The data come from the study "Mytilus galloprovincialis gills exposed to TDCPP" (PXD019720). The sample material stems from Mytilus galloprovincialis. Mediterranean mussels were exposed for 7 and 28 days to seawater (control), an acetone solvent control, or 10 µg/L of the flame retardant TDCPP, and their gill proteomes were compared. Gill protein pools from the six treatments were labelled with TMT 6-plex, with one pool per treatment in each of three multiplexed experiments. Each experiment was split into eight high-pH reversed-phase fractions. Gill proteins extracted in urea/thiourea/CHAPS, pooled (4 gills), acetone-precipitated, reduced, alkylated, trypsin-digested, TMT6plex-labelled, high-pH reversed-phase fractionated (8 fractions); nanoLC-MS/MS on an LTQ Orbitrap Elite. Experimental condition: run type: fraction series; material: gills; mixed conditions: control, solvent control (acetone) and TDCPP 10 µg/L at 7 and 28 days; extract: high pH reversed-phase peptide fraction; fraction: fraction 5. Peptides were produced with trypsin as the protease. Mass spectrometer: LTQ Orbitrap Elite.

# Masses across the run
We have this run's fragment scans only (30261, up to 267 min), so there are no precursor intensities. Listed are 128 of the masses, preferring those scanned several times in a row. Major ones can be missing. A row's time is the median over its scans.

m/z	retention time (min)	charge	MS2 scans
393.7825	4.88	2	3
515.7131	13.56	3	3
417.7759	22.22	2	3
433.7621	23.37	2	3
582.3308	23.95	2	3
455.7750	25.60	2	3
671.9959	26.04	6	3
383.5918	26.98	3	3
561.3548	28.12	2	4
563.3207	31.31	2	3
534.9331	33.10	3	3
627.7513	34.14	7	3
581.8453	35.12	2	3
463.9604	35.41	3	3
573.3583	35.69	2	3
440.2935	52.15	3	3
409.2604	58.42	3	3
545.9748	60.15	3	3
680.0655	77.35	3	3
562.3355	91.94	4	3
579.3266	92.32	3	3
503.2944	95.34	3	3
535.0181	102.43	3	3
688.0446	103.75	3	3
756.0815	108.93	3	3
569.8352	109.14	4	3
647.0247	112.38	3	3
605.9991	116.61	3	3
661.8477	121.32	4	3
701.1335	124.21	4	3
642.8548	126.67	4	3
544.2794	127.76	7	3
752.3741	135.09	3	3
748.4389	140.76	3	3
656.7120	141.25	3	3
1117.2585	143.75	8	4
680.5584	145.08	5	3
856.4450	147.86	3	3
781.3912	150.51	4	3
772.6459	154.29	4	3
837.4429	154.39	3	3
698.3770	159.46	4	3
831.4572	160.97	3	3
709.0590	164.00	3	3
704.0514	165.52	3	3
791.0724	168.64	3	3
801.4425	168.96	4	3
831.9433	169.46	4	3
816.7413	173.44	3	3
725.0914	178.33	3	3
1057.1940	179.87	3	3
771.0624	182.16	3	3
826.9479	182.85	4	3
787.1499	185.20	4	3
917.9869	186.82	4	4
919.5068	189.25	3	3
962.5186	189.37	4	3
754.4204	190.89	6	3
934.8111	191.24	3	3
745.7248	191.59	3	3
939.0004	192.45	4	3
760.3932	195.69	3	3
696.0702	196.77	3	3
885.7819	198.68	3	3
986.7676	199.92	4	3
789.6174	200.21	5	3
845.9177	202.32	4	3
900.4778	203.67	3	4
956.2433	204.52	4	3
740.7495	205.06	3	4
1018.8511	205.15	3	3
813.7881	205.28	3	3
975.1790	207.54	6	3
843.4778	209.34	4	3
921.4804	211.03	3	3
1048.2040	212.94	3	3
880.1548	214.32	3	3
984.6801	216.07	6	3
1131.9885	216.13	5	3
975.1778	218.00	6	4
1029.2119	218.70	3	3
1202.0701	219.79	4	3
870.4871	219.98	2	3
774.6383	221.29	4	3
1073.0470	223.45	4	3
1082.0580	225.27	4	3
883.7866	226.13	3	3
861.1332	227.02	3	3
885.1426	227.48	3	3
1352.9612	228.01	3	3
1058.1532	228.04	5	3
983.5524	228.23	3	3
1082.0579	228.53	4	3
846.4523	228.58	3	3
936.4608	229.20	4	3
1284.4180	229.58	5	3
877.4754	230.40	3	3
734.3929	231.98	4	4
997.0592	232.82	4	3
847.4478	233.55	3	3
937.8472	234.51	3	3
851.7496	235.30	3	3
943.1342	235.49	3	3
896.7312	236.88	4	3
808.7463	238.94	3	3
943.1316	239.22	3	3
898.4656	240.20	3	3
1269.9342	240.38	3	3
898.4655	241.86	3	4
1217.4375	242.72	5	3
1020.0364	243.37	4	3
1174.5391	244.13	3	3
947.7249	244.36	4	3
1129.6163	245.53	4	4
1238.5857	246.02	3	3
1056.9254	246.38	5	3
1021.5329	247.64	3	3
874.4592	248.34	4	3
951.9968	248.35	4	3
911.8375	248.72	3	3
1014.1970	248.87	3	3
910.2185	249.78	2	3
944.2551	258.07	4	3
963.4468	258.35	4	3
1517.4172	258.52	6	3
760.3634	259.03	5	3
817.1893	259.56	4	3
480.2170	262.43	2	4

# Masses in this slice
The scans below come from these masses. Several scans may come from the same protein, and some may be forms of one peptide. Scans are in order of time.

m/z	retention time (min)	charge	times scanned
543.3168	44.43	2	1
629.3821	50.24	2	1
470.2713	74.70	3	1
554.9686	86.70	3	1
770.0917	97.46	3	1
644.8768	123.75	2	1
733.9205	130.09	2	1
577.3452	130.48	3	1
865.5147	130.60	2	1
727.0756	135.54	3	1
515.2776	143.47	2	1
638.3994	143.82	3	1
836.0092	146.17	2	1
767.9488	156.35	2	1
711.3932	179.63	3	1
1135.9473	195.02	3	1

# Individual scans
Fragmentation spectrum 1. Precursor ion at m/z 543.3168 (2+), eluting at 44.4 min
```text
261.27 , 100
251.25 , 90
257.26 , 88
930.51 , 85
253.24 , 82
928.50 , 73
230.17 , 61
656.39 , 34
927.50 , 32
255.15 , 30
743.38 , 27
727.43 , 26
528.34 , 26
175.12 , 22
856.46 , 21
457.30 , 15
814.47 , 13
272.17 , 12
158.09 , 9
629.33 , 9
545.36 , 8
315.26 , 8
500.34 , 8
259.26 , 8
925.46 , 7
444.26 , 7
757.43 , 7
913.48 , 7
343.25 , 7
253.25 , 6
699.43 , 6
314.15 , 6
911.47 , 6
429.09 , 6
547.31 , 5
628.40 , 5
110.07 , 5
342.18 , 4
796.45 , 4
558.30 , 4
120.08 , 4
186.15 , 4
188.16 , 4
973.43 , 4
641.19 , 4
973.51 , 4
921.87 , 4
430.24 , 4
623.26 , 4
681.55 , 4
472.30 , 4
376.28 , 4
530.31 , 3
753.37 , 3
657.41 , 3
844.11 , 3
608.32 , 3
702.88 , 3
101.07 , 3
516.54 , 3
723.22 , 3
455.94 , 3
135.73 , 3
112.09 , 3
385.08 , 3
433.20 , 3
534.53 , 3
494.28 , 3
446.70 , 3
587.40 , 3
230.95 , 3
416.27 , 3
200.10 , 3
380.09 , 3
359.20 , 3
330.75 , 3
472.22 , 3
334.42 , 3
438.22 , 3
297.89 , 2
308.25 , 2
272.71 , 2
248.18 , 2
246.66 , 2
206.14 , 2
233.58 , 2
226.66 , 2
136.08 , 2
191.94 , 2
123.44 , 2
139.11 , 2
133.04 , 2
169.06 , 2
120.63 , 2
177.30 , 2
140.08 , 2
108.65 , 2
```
Best hit: [TMT6plex]-LNAQASPR
Assignment confidence: 99%
Other contenders: none
From: DUF4590 domain-containing protein (MGAL_10B080377, A0A8B6GM98)
Peak assignments: imm. Q (101.07); imm. R-NH3 (112.09); y1-NH3 (158.09); y1 (175.12); intact tag (230.17); y2-NH3 (255.15); y2 (272.17); internal NAQ (314.15); a1 (315.26); y3-NH3 (342.18); b1 (343.25); y3 (359.20); y4 (430.24); b2 (457.30); a3 (500.34); b3 (528.34); y5 (558.30); a4 (628.40); y6 (629.33); b4 (656.39); a5 (699.43); b5 (727.43); y7 (743.38); b6-H2O (796.45); b6 (814.47)

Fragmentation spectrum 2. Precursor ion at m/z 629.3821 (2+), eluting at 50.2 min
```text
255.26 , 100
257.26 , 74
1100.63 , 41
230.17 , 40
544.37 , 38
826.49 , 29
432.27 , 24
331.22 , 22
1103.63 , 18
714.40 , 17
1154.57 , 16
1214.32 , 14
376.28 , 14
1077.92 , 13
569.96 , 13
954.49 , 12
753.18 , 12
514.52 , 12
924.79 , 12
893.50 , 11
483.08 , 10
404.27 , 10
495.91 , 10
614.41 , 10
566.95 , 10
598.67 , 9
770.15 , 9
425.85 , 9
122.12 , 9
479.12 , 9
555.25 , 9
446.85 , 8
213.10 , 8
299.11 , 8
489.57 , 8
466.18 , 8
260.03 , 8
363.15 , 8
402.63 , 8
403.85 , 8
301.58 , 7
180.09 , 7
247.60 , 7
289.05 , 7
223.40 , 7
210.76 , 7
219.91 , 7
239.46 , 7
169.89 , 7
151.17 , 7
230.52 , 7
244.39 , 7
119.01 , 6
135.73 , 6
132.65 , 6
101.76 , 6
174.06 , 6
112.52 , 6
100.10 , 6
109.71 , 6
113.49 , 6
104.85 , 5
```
Best hit: [TMT6plex]-TTPANPAK[TMT6plex]
Assignment confidence: 80%
Other contenders: none
From: Mitochondria-eating protein C-terminal domain-containing protein (MGAL_10B048980, A0A8B6BW48), if the peptide is right
Peak assignments: intact tag (230.17); b1 (331.22); y1 (376.28); a2 (404.27); b2 (432.27); y3 (544.37); b5 (714.40); y6 (826.49)

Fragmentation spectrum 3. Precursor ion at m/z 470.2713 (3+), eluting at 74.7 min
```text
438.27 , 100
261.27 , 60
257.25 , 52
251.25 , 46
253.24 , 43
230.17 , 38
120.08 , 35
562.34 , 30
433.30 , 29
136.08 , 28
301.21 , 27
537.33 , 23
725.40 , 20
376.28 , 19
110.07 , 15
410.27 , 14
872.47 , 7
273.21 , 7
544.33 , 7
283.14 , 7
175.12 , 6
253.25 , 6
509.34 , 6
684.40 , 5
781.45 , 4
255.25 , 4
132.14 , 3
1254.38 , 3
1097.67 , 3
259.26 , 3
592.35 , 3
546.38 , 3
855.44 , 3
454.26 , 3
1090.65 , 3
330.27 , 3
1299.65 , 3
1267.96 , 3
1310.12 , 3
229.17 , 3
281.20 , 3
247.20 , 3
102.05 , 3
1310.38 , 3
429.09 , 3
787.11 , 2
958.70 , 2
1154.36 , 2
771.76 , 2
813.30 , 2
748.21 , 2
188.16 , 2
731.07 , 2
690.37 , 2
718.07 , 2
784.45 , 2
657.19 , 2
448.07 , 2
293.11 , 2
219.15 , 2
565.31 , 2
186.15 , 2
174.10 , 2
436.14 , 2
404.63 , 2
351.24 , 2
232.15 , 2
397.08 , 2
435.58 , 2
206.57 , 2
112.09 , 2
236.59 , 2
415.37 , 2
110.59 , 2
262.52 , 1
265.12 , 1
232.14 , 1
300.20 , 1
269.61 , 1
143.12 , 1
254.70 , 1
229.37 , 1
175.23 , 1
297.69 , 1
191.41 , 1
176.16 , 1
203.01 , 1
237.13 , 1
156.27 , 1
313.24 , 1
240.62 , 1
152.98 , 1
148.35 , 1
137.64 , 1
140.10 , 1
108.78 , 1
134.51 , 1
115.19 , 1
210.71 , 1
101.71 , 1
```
Best hit: [TMT6plex]-AHVFYEGK[TMT6plex]
Assignment confidence: 99%
Other contenders: none
From: Poly [ADP-ribose] polymerase (MGAL_10B064142, A0A8B6HEG2)
Peak assignments: imm. E (102.05); imm. H (110.07); imm. F (120.08); imm. Y (136.08); intact tag (230.17); internal HV (237.13); internal YE-CO (265.12); a1 (273.21); internal YE (293.11); b1 (301.21); y1 (376.28); a2 (410.27); y2 (433.30); b2 (438.27); a3 (509.34); b3 (537.33); y3-H2O (544.33); y3 (562.34); b4 (684.40); y4 (725.40); y5-NH3 (855.44); y5 (872.47)

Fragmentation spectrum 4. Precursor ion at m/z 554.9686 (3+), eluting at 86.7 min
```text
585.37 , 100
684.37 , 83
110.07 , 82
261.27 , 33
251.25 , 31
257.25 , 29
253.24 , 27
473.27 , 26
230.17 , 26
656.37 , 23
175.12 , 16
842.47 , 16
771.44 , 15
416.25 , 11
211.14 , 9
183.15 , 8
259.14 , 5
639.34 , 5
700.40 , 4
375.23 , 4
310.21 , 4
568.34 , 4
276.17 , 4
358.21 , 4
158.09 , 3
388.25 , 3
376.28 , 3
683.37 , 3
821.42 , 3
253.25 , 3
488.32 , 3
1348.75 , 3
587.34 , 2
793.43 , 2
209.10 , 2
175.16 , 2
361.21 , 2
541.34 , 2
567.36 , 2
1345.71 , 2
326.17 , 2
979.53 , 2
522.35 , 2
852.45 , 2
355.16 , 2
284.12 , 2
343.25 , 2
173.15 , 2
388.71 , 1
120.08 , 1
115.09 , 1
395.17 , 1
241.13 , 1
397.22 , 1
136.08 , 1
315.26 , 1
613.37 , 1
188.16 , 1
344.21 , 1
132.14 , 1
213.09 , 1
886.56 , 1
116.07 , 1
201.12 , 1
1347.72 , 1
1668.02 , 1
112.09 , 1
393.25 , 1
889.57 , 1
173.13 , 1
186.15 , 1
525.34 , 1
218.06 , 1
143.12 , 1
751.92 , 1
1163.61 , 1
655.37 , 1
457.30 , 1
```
Best hit: [TMT6plex]-WGPNHAADPIVTR
Assignment confidence: 99%
Other contenders: none
From: ADP-ribose pyrophosphatase (MGAL_10B033370, A0A8B6BNP6)
Peak assignments: imm. H (110.07); imm. R-NH3 (112.09); y1-NH3 (158.09); internal VT-CO (173.13); y1 (175.12); internal PI-CO (183.15); internal VT (201.12); internal HA (209.10); internal PI (211.14); internal DP (213.09); intact tag (230.17); y2-NH3 (259.14); y2 (276.17); internal ADP (284.12); internal PIV (310.21); internal DPI (326.17); internal AADP (355.16); y3-NH3 (358.21); y3 (375.23); a1 (388.25); internal HAAD (395.17); b1 (416.25); b2 (473.27); y4 (488.32); y5-H2O (567.36); y5-NH3 (568.34); y5 (585.37); a4 (656.37); y6-NH3 (683.37); b4 (684.37); y6 (700.40); y7 (771.44); a5 (793.43); b5 (821.42); y8 (842.47); y9 (979.53)

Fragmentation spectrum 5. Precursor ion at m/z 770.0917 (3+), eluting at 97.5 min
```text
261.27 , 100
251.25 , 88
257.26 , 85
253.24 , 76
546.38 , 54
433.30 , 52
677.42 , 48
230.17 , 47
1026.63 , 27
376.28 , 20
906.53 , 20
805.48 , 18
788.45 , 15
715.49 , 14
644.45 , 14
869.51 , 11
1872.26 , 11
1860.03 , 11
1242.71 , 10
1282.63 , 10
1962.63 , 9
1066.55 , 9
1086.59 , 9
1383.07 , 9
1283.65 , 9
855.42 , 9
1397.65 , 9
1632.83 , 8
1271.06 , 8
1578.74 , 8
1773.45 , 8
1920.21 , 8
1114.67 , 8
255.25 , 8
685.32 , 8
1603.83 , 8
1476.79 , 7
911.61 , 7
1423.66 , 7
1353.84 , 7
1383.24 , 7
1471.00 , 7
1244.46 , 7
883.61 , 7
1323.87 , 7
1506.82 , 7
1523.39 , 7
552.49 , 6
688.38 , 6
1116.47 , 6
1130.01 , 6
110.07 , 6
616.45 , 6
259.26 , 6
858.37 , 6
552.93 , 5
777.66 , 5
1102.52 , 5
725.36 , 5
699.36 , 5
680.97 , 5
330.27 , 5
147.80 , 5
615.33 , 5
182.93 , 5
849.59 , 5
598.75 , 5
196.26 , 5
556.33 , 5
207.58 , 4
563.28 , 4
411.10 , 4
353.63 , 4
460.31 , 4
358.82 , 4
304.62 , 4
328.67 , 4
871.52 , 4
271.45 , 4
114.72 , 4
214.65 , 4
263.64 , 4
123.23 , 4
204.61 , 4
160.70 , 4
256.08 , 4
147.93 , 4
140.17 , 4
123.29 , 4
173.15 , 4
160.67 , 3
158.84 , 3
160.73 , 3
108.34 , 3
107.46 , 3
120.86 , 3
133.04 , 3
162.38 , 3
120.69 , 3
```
Best hit: [TMT6plex]-GK[TMT6plex]APVDSEC[Carbamidomethyl]TQMLGK[TMT6plex]
Assignment confidence: 99%
Other contenders: none
From: Poly [ADP-ribose] polymerase (MGAL_10B064142, A0A8B6HEG2)
Peak assignments: imm. C(cam) (133.04); intact tag (230.17); y1 (376.28); y2 (433.30); y3 (546.38); a2 (616.45); b2 (644.45); y4 (677.42); b3 (715.49); y5-NH3 (788.45); y5 (805.48); a5 (883.61); y6 (906.53); b5 (911.61); b6 (1026.63); y7 (1066.55); b8 (1242.71); y9 (1282.63); y10 (1397.65)

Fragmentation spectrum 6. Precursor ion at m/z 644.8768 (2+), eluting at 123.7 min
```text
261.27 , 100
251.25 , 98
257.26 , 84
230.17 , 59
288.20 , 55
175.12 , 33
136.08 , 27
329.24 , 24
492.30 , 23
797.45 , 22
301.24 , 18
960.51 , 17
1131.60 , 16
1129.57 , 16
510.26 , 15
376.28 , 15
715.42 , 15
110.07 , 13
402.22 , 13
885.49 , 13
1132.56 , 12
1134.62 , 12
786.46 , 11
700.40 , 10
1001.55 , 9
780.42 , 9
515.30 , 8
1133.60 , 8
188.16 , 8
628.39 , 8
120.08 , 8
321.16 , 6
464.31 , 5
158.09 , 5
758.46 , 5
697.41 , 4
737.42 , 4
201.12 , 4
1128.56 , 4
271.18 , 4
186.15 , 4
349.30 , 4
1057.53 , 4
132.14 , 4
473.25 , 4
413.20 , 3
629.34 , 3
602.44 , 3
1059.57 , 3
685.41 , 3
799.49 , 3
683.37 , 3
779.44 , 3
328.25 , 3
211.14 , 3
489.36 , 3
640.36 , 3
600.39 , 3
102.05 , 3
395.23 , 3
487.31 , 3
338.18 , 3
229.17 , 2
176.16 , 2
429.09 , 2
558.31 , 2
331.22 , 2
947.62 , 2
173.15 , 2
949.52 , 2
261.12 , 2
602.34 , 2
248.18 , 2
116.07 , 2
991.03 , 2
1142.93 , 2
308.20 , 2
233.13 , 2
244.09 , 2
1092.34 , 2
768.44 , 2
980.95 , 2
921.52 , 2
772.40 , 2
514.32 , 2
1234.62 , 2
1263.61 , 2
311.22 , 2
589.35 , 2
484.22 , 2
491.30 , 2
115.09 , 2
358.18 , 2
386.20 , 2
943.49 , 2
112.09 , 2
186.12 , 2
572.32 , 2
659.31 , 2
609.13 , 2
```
Best hit: [TMT6plex]-VYPPLSDIR
Assignment confidence: 99%
Other contenders: none
From: Malic enzyme (MGAL_10B040490, A0A8B6DP52)
Peak assignments: imm. R-NH3 (112.09); imm. Y (136.08); y1-NH3 (158.09); y1 (175.12); intact tag (230.17); y2-NH3 (271.18); y2 (288.20); a1 (301.24); internal PPL (308.20); b1 (329.24); internal YPP (358.18); y3-NH3 (386.20); internal PPLS (395.23); internal PLSD (413.20); a2 (464.31); b2 (492.30); internal PPLSD (510.26); b3 (589.35); y6-NH3 (683.37); y6 (700.40); y7-H2O (779.44); y7-NH3 (780.42); y7 (797.45); b5 (799.49); y8-NH3 (943.49); y8 (960.51); b7 (1001.55)
Further peaks fit a co-eluting peptide: [TMT6plex]-GDLISAYYR/2 at m/z 643.85, with y2 (338.18); b2 (402.22); b3 (515.30); b4 (628.39); y5 (659.31); b5 (715.42); y6 (772.40); b6 (786.46); y7 (885.49); b7 (949.52)

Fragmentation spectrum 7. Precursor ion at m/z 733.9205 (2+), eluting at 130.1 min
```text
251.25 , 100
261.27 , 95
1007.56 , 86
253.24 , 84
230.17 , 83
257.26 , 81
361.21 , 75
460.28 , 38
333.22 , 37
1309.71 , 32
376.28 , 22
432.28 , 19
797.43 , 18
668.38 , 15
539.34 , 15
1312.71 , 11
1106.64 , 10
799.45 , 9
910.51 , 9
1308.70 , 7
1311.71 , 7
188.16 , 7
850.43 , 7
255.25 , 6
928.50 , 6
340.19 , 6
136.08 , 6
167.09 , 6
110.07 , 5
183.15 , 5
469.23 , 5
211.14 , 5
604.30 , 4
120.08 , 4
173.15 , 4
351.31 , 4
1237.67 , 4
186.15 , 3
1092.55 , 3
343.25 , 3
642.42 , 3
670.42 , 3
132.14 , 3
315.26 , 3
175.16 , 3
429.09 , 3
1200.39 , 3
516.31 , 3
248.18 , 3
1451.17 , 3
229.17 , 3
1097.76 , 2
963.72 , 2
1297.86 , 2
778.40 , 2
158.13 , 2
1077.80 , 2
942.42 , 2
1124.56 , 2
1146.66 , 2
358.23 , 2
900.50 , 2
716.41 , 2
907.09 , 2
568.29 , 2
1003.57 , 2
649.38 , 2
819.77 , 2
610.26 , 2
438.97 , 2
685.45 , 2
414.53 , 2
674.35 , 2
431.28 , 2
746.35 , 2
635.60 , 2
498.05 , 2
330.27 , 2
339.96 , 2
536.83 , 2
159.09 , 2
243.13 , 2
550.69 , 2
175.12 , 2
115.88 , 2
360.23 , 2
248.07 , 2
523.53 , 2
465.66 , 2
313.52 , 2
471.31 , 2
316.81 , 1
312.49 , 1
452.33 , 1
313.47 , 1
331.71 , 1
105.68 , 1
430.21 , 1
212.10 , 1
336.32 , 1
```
Best hit: [TMT6plex]-MVPLEEYK[TMT6plex]
Assignment confidence: 99%
Other contenders: none
From: Mitochondria-eating protein C-terminal domain-containing protein (MGAL_10B048980, A0A8B6BW48)
Peak assignments: imm. Y (136.08); intact tag (230.17); a1 (333.22); internal PLE (340.19); b1 (361.21); y1 (376.28); a2 (432.28); b2 (460.28); internal PLEE (469.23); y2 (539.34); a4 (642.42); y3 (668.38); b4 (670.42); y4 (797.43); b5 (799.45); a6 (900.50); y5 (910.51); b6 (928.50); y6 (1007.56); y7 (1106.64)

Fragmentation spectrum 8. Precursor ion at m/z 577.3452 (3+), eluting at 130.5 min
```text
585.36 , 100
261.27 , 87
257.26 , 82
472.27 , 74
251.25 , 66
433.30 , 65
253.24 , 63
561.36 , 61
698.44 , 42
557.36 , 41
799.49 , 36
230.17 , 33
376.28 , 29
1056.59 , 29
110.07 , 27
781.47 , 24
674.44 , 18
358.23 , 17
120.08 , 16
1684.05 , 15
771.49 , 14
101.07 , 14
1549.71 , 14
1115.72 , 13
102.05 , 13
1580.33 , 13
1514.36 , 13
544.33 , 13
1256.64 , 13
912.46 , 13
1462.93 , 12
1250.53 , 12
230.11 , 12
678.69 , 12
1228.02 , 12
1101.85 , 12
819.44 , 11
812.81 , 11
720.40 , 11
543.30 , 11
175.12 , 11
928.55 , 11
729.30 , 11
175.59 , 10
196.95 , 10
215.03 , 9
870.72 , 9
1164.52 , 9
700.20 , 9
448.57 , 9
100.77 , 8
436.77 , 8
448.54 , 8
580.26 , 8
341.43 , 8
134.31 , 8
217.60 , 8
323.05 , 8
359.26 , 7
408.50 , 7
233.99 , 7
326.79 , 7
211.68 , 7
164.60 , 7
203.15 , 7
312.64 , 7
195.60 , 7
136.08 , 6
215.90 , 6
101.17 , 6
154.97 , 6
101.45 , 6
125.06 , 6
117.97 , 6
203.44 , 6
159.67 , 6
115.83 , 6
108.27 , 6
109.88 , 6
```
Best hit: [TMT6plex]-QNILTQELQGK[TMT6plex]
Assignment confidence: 99%
Other contenders: none
From: Mitochondria-eating protein C-terminal domain-containing protein (MGAL_10B048980, A0A8B6BW48)
Peak assignments: imm. Q (101.07); imm. E (102.05); intact tag (230.17); b1 (358.23); y1 (376.28); y2 (433.30); b2 (472.27); y3-NH3 (544.33); a3 (557.36); y3 (561.36); b3 (585.36); y4 (674.44); b4 (698.44); a5 (771.49); b5-H2O (781.47); b5 (799.49); b7 (1056.59)

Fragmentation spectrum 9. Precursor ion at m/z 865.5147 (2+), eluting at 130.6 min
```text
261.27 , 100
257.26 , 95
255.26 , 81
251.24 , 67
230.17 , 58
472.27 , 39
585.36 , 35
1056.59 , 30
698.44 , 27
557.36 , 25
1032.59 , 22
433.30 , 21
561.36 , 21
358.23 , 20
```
Same neutral mass as scan 8, in a different charge state and at about the same time. Recurring here: scan 8's b1, b2, b3, b4, b7, y2 and y3.
Best hit: [TMT6plex]-QNILTQELQGK[TMT6plex]
Assignment confidence: 99%
Other contenders: none
From: Mitochondria-eating protein C-terminal domain-containing protein (MGAL_10B048980, A0A8B6BW48)
Peak assignments: intact tag (230.17); b1 (358.23); y2 (433.30); b2 (472.27); a3 (557.36); y3 (561.36); b3 (585.36); b4 (698.44); y7 (1032.59); b7 (1056.59)

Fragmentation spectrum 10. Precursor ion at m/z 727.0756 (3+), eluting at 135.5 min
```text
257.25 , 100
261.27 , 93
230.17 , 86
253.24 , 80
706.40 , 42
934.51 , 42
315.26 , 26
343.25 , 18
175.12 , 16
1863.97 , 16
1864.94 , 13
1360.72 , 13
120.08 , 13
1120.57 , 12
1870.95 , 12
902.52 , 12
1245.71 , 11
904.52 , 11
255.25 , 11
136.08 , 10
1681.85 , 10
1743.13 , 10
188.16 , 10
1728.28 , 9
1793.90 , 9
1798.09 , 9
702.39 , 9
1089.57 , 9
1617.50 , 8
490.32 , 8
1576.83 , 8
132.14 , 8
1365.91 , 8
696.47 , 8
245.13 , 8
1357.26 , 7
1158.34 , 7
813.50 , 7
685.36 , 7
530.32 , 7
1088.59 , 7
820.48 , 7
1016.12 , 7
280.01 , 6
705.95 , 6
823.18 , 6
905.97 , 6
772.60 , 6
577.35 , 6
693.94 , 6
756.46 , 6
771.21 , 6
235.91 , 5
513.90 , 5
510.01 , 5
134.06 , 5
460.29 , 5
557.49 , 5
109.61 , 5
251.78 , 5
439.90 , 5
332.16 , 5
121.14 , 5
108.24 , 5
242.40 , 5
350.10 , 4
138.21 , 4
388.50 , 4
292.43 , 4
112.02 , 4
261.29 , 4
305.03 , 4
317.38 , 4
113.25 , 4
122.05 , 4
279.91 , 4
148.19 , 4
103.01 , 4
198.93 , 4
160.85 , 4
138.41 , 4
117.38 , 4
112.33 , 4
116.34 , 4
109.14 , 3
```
Best hit: [TMT6plex]-IFSEIDADK[TMT6plex]NQVVSR
Assignment confidence: 99%
Other contenders: none
From: Sulfhydryl light chain (MGAL_10B035165, A0A8B6BHU6)
Peak assignments: imm. F (120.08); y1 (175.12); intact tag (230.17); y2-NH3 (245.13); a1 (315.26); b1 (343.25); y4 (460.29); b2 (490.32); y7++ (530.32); b3 (577.35); y6-NH3 (685.36); y6 (702.39); b4 (706.40); b6 (934.51); b8 (1120.57); y9 (1245.71); y10 (1360.72)

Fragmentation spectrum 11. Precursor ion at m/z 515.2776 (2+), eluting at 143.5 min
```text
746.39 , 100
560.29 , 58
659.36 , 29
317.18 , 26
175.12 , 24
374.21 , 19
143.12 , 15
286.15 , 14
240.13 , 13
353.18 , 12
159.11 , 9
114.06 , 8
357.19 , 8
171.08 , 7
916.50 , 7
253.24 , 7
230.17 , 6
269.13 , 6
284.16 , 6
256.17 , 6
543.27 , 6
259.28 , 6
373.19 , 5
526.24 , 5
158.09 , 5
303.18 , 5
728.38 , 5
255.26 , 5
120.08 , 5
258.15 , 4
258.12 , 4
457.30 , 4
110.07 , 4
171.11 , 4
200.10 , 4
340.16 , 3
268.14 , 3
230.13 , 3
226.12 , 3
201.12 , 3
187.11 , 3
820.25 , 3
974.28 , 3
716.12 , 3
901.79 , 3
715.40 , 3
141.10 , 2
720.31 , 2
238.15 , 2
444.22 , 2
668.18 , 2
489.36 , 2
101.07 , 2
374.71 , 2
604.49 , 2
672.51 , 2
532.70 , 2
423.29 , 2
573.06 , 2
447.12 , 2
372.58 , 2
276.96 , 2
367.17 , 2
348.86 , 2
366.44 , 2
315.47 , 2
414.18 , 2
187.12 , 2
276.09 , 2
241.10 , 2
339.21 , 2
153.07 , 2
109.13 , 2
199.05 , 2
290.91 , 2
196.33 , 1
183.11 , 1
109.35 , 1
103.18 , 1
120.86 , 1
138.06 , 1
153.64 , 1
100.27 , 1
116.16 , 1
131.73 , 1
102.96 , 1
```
Best hit: [Acetyl]-AGLSVWAQR
Assignment confidence: 99%
Other contenders: none
From: Sulfhydryl light chain (MGAL_10B035165, A0A8B6BHU6)
Peak assignments: imm. Q (101.07); b1 (114.06); internal GL-CO (143.12); b2-H2O (153.07); y1-NH3 (158.09); internal SV-CO (159.11); b2 (171.08); internal GL (171.11); y1 (175.12); internal LS-H2O (183.11); internal SV (187.11); internal AQ (200.10); internal LS (201.12); internal WA-CO (230.13); internal GLS-H2O (240.13); a3 (256.17); internal WA (258.12); internal GLS (258.15); b3 (284.16); y2-NH3 (286.15); y2 (303.18); b4-H2O (353.18); y3-NH3 (357.19); internal SVW (373.19); y3 (374.21); internal SVWA (444.22); y4-NH3 (543.27); y4 (560.29); y5 (659.36); y6-H2O (728.38); y6 (746.39); y8 (916.50)

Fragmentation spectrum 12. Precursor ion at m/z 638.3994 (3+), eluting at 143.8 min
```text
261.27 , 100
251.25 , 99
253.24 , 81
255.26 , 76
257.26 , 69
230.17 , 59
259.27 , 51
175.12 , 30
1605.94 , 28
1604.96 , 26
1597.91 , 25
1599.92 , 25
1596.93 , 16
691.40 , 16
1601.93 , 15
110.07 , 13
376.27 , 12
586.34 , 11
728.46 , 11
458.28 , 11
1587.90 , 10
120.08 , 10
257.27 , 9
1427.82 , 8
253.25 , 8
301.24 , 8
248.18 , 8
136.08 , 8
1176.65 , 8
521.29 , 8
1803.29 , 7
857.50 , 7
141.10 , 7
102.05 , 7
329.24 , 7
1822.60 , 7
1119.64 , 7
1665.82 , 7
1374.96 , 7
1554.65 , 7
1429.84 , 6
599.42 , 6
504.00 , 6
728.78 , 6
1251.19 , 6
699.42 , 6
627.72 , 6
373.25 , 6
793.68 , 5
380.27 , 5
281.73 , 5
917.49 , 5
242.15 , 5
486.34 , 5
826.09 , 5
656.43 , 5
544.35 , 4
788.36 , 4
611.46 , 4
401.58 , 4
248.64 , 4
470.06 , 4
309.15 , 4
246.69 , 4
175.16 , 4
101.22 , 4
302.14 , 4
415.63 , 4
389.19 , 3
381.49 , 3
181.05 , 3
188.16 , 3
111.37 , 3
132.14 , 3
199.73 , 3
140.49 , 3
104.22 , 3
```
Best hit: [TMT6plex]-VEQIK[TMT6plex]EEIIVVR
Assignment confidence: 90%
Other contenders: none
From: DUF4590 domain-containing protein (MGAL_10B080377, A0A8B6GM98)
Peak assignments: imm. E (102.05); y1 (175.12); intact tag (230.17); a1 (301.24); b1 (329.24); y3 (373.25); b2 (458.28); y4 (486.34); b3 (586.34); y5 (599.42); b4 (699.42); y6 (728.46); y7 (857.50); b8 (1427.82)

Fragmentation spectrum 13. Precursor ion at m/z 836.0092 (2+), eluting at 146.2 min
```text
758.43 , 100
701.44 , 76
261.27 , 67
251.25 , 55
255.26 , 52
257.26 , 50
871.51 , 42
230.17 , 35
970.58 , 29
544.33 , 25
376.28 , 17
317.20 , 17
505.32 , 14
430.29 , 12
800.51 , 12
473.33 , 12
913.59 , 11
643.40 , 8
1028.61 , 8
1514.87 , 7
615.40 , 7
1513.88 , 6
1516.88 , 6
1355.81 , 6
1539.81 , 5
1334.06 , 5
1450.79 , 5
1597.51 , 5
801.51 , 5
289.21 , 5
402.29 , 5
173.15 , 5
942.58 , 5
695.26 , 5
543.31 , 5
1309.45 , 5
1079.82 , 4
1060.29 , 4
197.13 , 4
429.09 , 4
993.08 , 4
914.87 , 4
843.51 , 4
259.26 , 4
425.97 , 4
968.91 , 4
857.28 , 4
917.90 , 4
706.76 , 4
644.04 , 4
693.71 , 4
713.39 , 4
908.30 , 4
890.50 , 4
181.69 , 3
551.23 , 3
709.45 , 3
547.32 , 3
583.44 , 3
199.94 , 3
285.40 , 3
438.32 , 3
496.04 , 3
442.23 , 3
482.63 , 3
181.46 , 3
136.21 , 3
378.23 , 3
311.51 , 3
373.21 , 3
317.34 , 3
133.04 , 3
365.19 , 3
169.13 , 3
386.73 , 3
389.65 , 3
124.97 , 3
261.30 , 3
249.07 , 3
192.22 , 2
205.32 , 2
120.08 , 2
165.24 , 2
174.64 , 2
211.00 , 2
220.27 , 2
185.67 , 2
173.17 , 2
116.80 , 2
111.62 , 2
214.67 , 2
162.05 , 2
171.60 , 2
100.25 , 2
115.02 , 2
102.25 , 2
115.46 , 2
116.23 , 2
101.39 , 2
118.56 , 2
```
Best hit: [TMT6plex]-SLNVDIVPVEK[TMT6plex]
Assignment confidence: 99%
Other contenders: none
From: Poly [ADP-ribose] polymerase (MGAL_10B064142, A0A8B6HEG2)
Peak assignments: internal VP-CO (169.13); internal VP (197.13); intact tag (230.17); a1 (289.21); b1 (317.20); y1 (376.28); a2 (402.29); b2 (430.29); internal LNVD (442.23); y2 (505.32); b3 (544.33); a4 (615.40); b4 (643.40); y4 (701.44); b5 (758.43); y5 (800.51); a6 (843.51); b6 (871.51); y6 (913.59); a7 (942.58); b7 (970.58); y7 (1028.61)

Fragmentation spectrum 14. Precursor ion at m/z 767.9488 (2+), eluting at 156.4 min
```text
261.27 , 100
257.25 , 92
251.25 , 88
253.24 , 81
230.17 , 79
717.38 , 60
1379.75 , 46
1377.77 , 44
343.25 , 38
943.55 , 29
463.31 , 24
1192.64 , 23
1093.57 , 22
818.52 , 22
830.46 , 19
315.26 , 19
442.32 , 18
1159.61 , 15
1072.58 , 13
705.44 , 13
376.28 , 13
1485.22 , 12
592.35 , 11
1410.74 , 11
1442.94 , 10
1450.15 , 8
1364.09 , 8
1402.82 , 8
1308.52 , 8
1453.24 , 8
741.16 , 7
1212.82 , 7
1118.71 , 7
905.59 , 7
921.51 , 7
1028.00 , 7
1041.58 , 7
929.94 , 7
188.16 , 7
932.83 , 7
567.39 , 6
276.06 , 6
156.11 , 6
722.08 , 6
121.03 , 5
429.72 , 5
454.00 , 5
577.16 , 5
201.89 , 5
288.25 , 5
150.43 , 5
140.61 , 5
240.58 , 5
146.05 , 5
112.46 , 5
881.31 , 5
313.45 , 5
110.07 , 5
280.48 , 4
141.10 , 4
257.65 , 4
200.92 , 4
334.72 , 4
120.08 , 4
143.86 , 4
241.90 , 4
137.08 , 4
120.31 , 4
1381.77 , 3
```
Best hit: [TMT6plex]-IVC[Carbamidomethyl]DLIESK[TMT6plex]
Assignment confidence: 99%
Other contenders: none
From: Myosin I (MGAL_10B069192, A0A8B6C3L8)
Peak assignments: intact tag (230.17); a1 (315.26); b1 (343.25); y1 (376.28); b2 (442.32); y2 (463.31); y3 (592.35); y4 (705.44); b4 (717.38); y5 (818.52); b5 (830.46); b6 (943.55); b7 (1072.58); y7 (1093.57); b8 (1159.61); y8 (1192.64)

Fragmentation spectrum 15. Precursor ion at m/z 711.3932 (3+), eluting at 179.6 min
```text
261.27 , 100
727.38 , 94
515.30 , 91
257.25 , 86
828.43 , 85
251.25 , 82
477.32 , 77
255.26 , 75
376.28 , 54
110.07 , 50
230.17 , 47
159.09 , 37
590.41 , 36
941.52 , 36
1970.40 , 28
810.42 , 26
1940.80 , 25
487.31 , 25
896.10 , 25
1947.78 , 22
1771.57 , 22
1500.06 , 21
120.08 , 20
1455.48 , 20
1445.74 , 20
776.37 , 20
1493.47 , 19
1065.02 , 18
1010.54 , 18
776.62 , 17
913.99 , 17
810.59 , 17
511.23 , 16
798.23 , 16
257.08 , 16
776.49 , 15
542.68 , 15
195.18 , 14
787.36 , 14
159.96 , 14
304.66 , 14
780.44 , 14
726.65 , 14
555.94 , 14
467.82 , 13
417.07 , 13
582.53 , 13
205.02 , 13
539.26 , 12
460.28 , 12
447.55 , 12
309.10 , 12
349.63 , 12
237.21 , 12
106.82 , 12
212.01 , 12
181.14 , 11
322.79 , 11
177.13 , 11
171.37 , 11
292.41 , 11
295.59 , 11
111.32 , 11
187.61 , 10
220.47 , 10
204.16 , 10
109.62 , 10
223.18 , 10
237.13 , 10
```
Best hit: [TMT6plex]-DGLPDTLSQAEWLTK[TMT6plex]
Assignment confidence: 99%
Other contenders: none
From: Xaa-Pro aminopeptidase (MGAL_10B073646, A0A8B6FBV0)
Peak assignments: imm. W (159.09); intact tag (230.17); y1 (376.28); y2 (477.32); a3 (487.31); b3 (515.30); y3 (590.41); b5 (727.38); y4 (776.49); b6-H2O (810.42); b6 (828.43); b7 (941.52); b8-H2O (1010.54)

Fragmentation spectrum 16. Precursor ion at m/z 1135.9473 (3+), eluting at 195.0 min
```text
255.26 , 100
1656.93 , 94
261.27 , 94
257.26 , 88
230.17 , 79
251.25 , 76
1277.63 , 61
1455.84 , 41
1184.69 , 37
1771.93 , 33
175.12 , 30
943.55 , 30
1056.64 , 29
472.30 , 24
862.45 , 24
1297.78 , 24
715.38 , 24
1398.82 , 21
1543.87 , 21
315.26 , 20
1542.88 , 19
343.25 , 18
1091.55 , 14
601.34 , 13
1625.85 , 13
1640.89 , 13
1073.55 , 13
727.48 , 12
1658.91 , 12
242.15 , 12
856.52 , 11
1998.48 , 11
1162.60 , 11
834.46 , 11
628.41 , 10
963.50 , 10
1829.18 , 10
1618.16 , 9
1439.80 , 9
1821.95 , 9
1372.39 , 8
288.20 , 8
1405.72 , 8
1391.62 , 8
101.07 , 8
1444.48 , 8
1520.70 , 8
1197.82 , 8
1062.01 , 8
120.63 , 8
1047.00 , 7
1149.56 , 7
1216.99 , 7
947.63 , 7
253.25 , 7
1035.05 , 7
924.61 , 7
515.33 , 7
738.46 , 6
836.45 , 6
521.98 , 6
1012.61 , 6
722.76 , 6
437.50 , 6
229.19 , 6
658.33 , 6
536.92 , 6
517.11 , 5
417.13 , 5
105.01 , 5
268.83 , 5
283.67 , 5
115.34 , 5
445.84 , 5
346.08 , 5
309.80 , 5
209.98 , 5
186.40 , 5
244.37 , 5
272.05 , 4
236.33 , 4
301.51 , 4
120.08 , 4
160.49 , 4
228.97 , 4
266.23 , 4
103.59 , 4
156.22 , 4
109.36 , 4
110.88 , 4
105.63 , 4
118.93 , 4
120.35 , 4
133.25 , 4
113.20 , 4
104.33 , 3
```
Best hit: [TMT6plex]-IEENFTQADK[TMT6plex]DNSGTLQLSEVIQVLR
Assignment confidence: 99%
Other contenders: none
From: Sulfhydryl light chain (MGAL_10B035165, A0A8B6BHU6)
Peak assignments: imm. Q (101.07); imm. F (120.08); y1 (175.12); intact tag (230.17); internal LQ (242.15); y2 (288.20); a1 (315.26); b1 (343.25); b2 (472.30); y4 (515.33); b3 (601.34); y5 (628.41); b4 (715.38); y6 (727.48); a5 (834.46); y7 (856.52); b5 (862.45); y8 (943.55); b6 (963.50); y9 (1056.64); b7-H2O (1073.55); b7 (1091.55); b8 (1162.60); y10 (1184.69); b9 (1277.63); y11 (1297.78); y12 (1398.82); y13 (1455.84); y14 (1542.88); y15 (1656.93); y16 (1771.93)

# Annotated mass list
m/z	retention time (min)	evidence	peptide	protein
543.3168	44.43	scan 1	[TMT6plex]-LNAQASPR	DUF4590 domain-containing protein (A0A8B6GM98)
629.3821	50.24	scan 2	[TMT6plex]-TTPANPAK[TMT6plex] (uncertain)	Mitochondria-eating protein C-terminal domain-containing protein (A0A8B6BW48), if the peptide is right
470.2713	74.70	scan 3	[TMT6plex]-AHVFYEGK[TMT6plex]	Poly [ADP-ribose] polymerase (A0A8B6HEG2)
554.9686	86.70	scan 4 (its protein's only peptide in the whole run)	[TMT6plex]-WGPNHAADPIVTR	ADP-ribose pyrophosphatase (A0A8B6BNP6) (rests on one peptide)
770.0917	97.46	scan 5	[TMT6plex]-GK[TMT6plex]APVDSEC[Carbamidomethyl]TQMLGK[TMT6plex]	Poly [ADP-ribose] polymerase (A0A8B6HEG2)
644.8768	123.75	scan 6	[TMT6plex]-VYPPLSDIR	Malic enzyme (A0A8B6DP52)
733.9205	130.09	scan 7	[TMT6plex]-MVPLEEYK[TMT6plex]	Mitochondria-eating protein C-terminal domain-containing protein (A0A8B6BW48)
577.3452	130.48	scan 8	[TMT6plex]-QNILTQELQGK[TMT6plex]	Mitochondria-eating protein C-terminal domain-containing protein (A0A8B6BW48)
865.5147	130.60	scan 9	[TMT6plex]-QNILTQELQGK[TMT6plex]	Mitochondria-eating protein C-terminal domain-containing protein (A0A8B6BW48)
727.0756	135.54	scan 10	[TMT6plex]-IFSEIDADK[TMT6plex]NQVVSR	Sulfhydryl light chain (A0A8B6BHU6)
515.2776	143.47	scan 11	[Acetyl]-AGLSVWAQR	Sulfhydryl light chain (A0A8B6BHU6)
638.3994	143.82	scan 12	[TMT6plex]-VEQIK[TMT6plex]EEIIVVR	DUF4590 domain-containing protein (A0A8B6GM98)
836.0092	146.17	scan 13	[TMT6plex]-SLNVDIVPVEK[TMT6plex]	Poly [ADP-ribose] polymerase (A0A8B6HEG2)
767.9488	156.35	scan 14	[TMT6plex]-IVC[Carbamidomethyl]DLIESK[TMT6plex]	Myosin I (A0A8B6C3L8)
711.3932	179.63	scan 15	[TMT6plex]-DGLPDTLSQAEWLTK[TMT6plex]	Xaa-Pro aminopeptidase (A0A8B6FBV0)
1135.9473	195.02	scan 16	[TMT6plex]-IEENFTQADK[TMT6plex]DNSGTLQLSEVIQVLR	Sulfhydryl light chain (A0A8B6BHU6)

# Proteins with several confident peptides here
- Scans 1 and 12: 2 peptides of DUF4590 domain-containing protein (MGAL_10B080377, A0A8B6GM98). These scans cover residues 626-633 and 647-658 of its 1731 residues.
- Scans 3, 5 and 13: 3 peptides of Poly [ADP-ribose] polymerase (MGAL_10B064142, A0A8B6HEG2). These scans cover residues 251-273 and 523-533 of its 745 residues.
- Scans 7, 8 and 9: 2 peptides of Mitochondria-eating protein C-terminal domain-containing protein (MGAL_10B048980, A0A8B6BW48). These scans cover residues 323-330 and 490-500 of its 583 residues. Scan 2 may belong here too.
- Scans 10, 11 and 16: 3 peptides of Sulfhydryl light chain (MGAL_10B035165, A0A8B6BHU6). These scans cover residues 2-10, 15-40 and 54-68 of its 223 residues.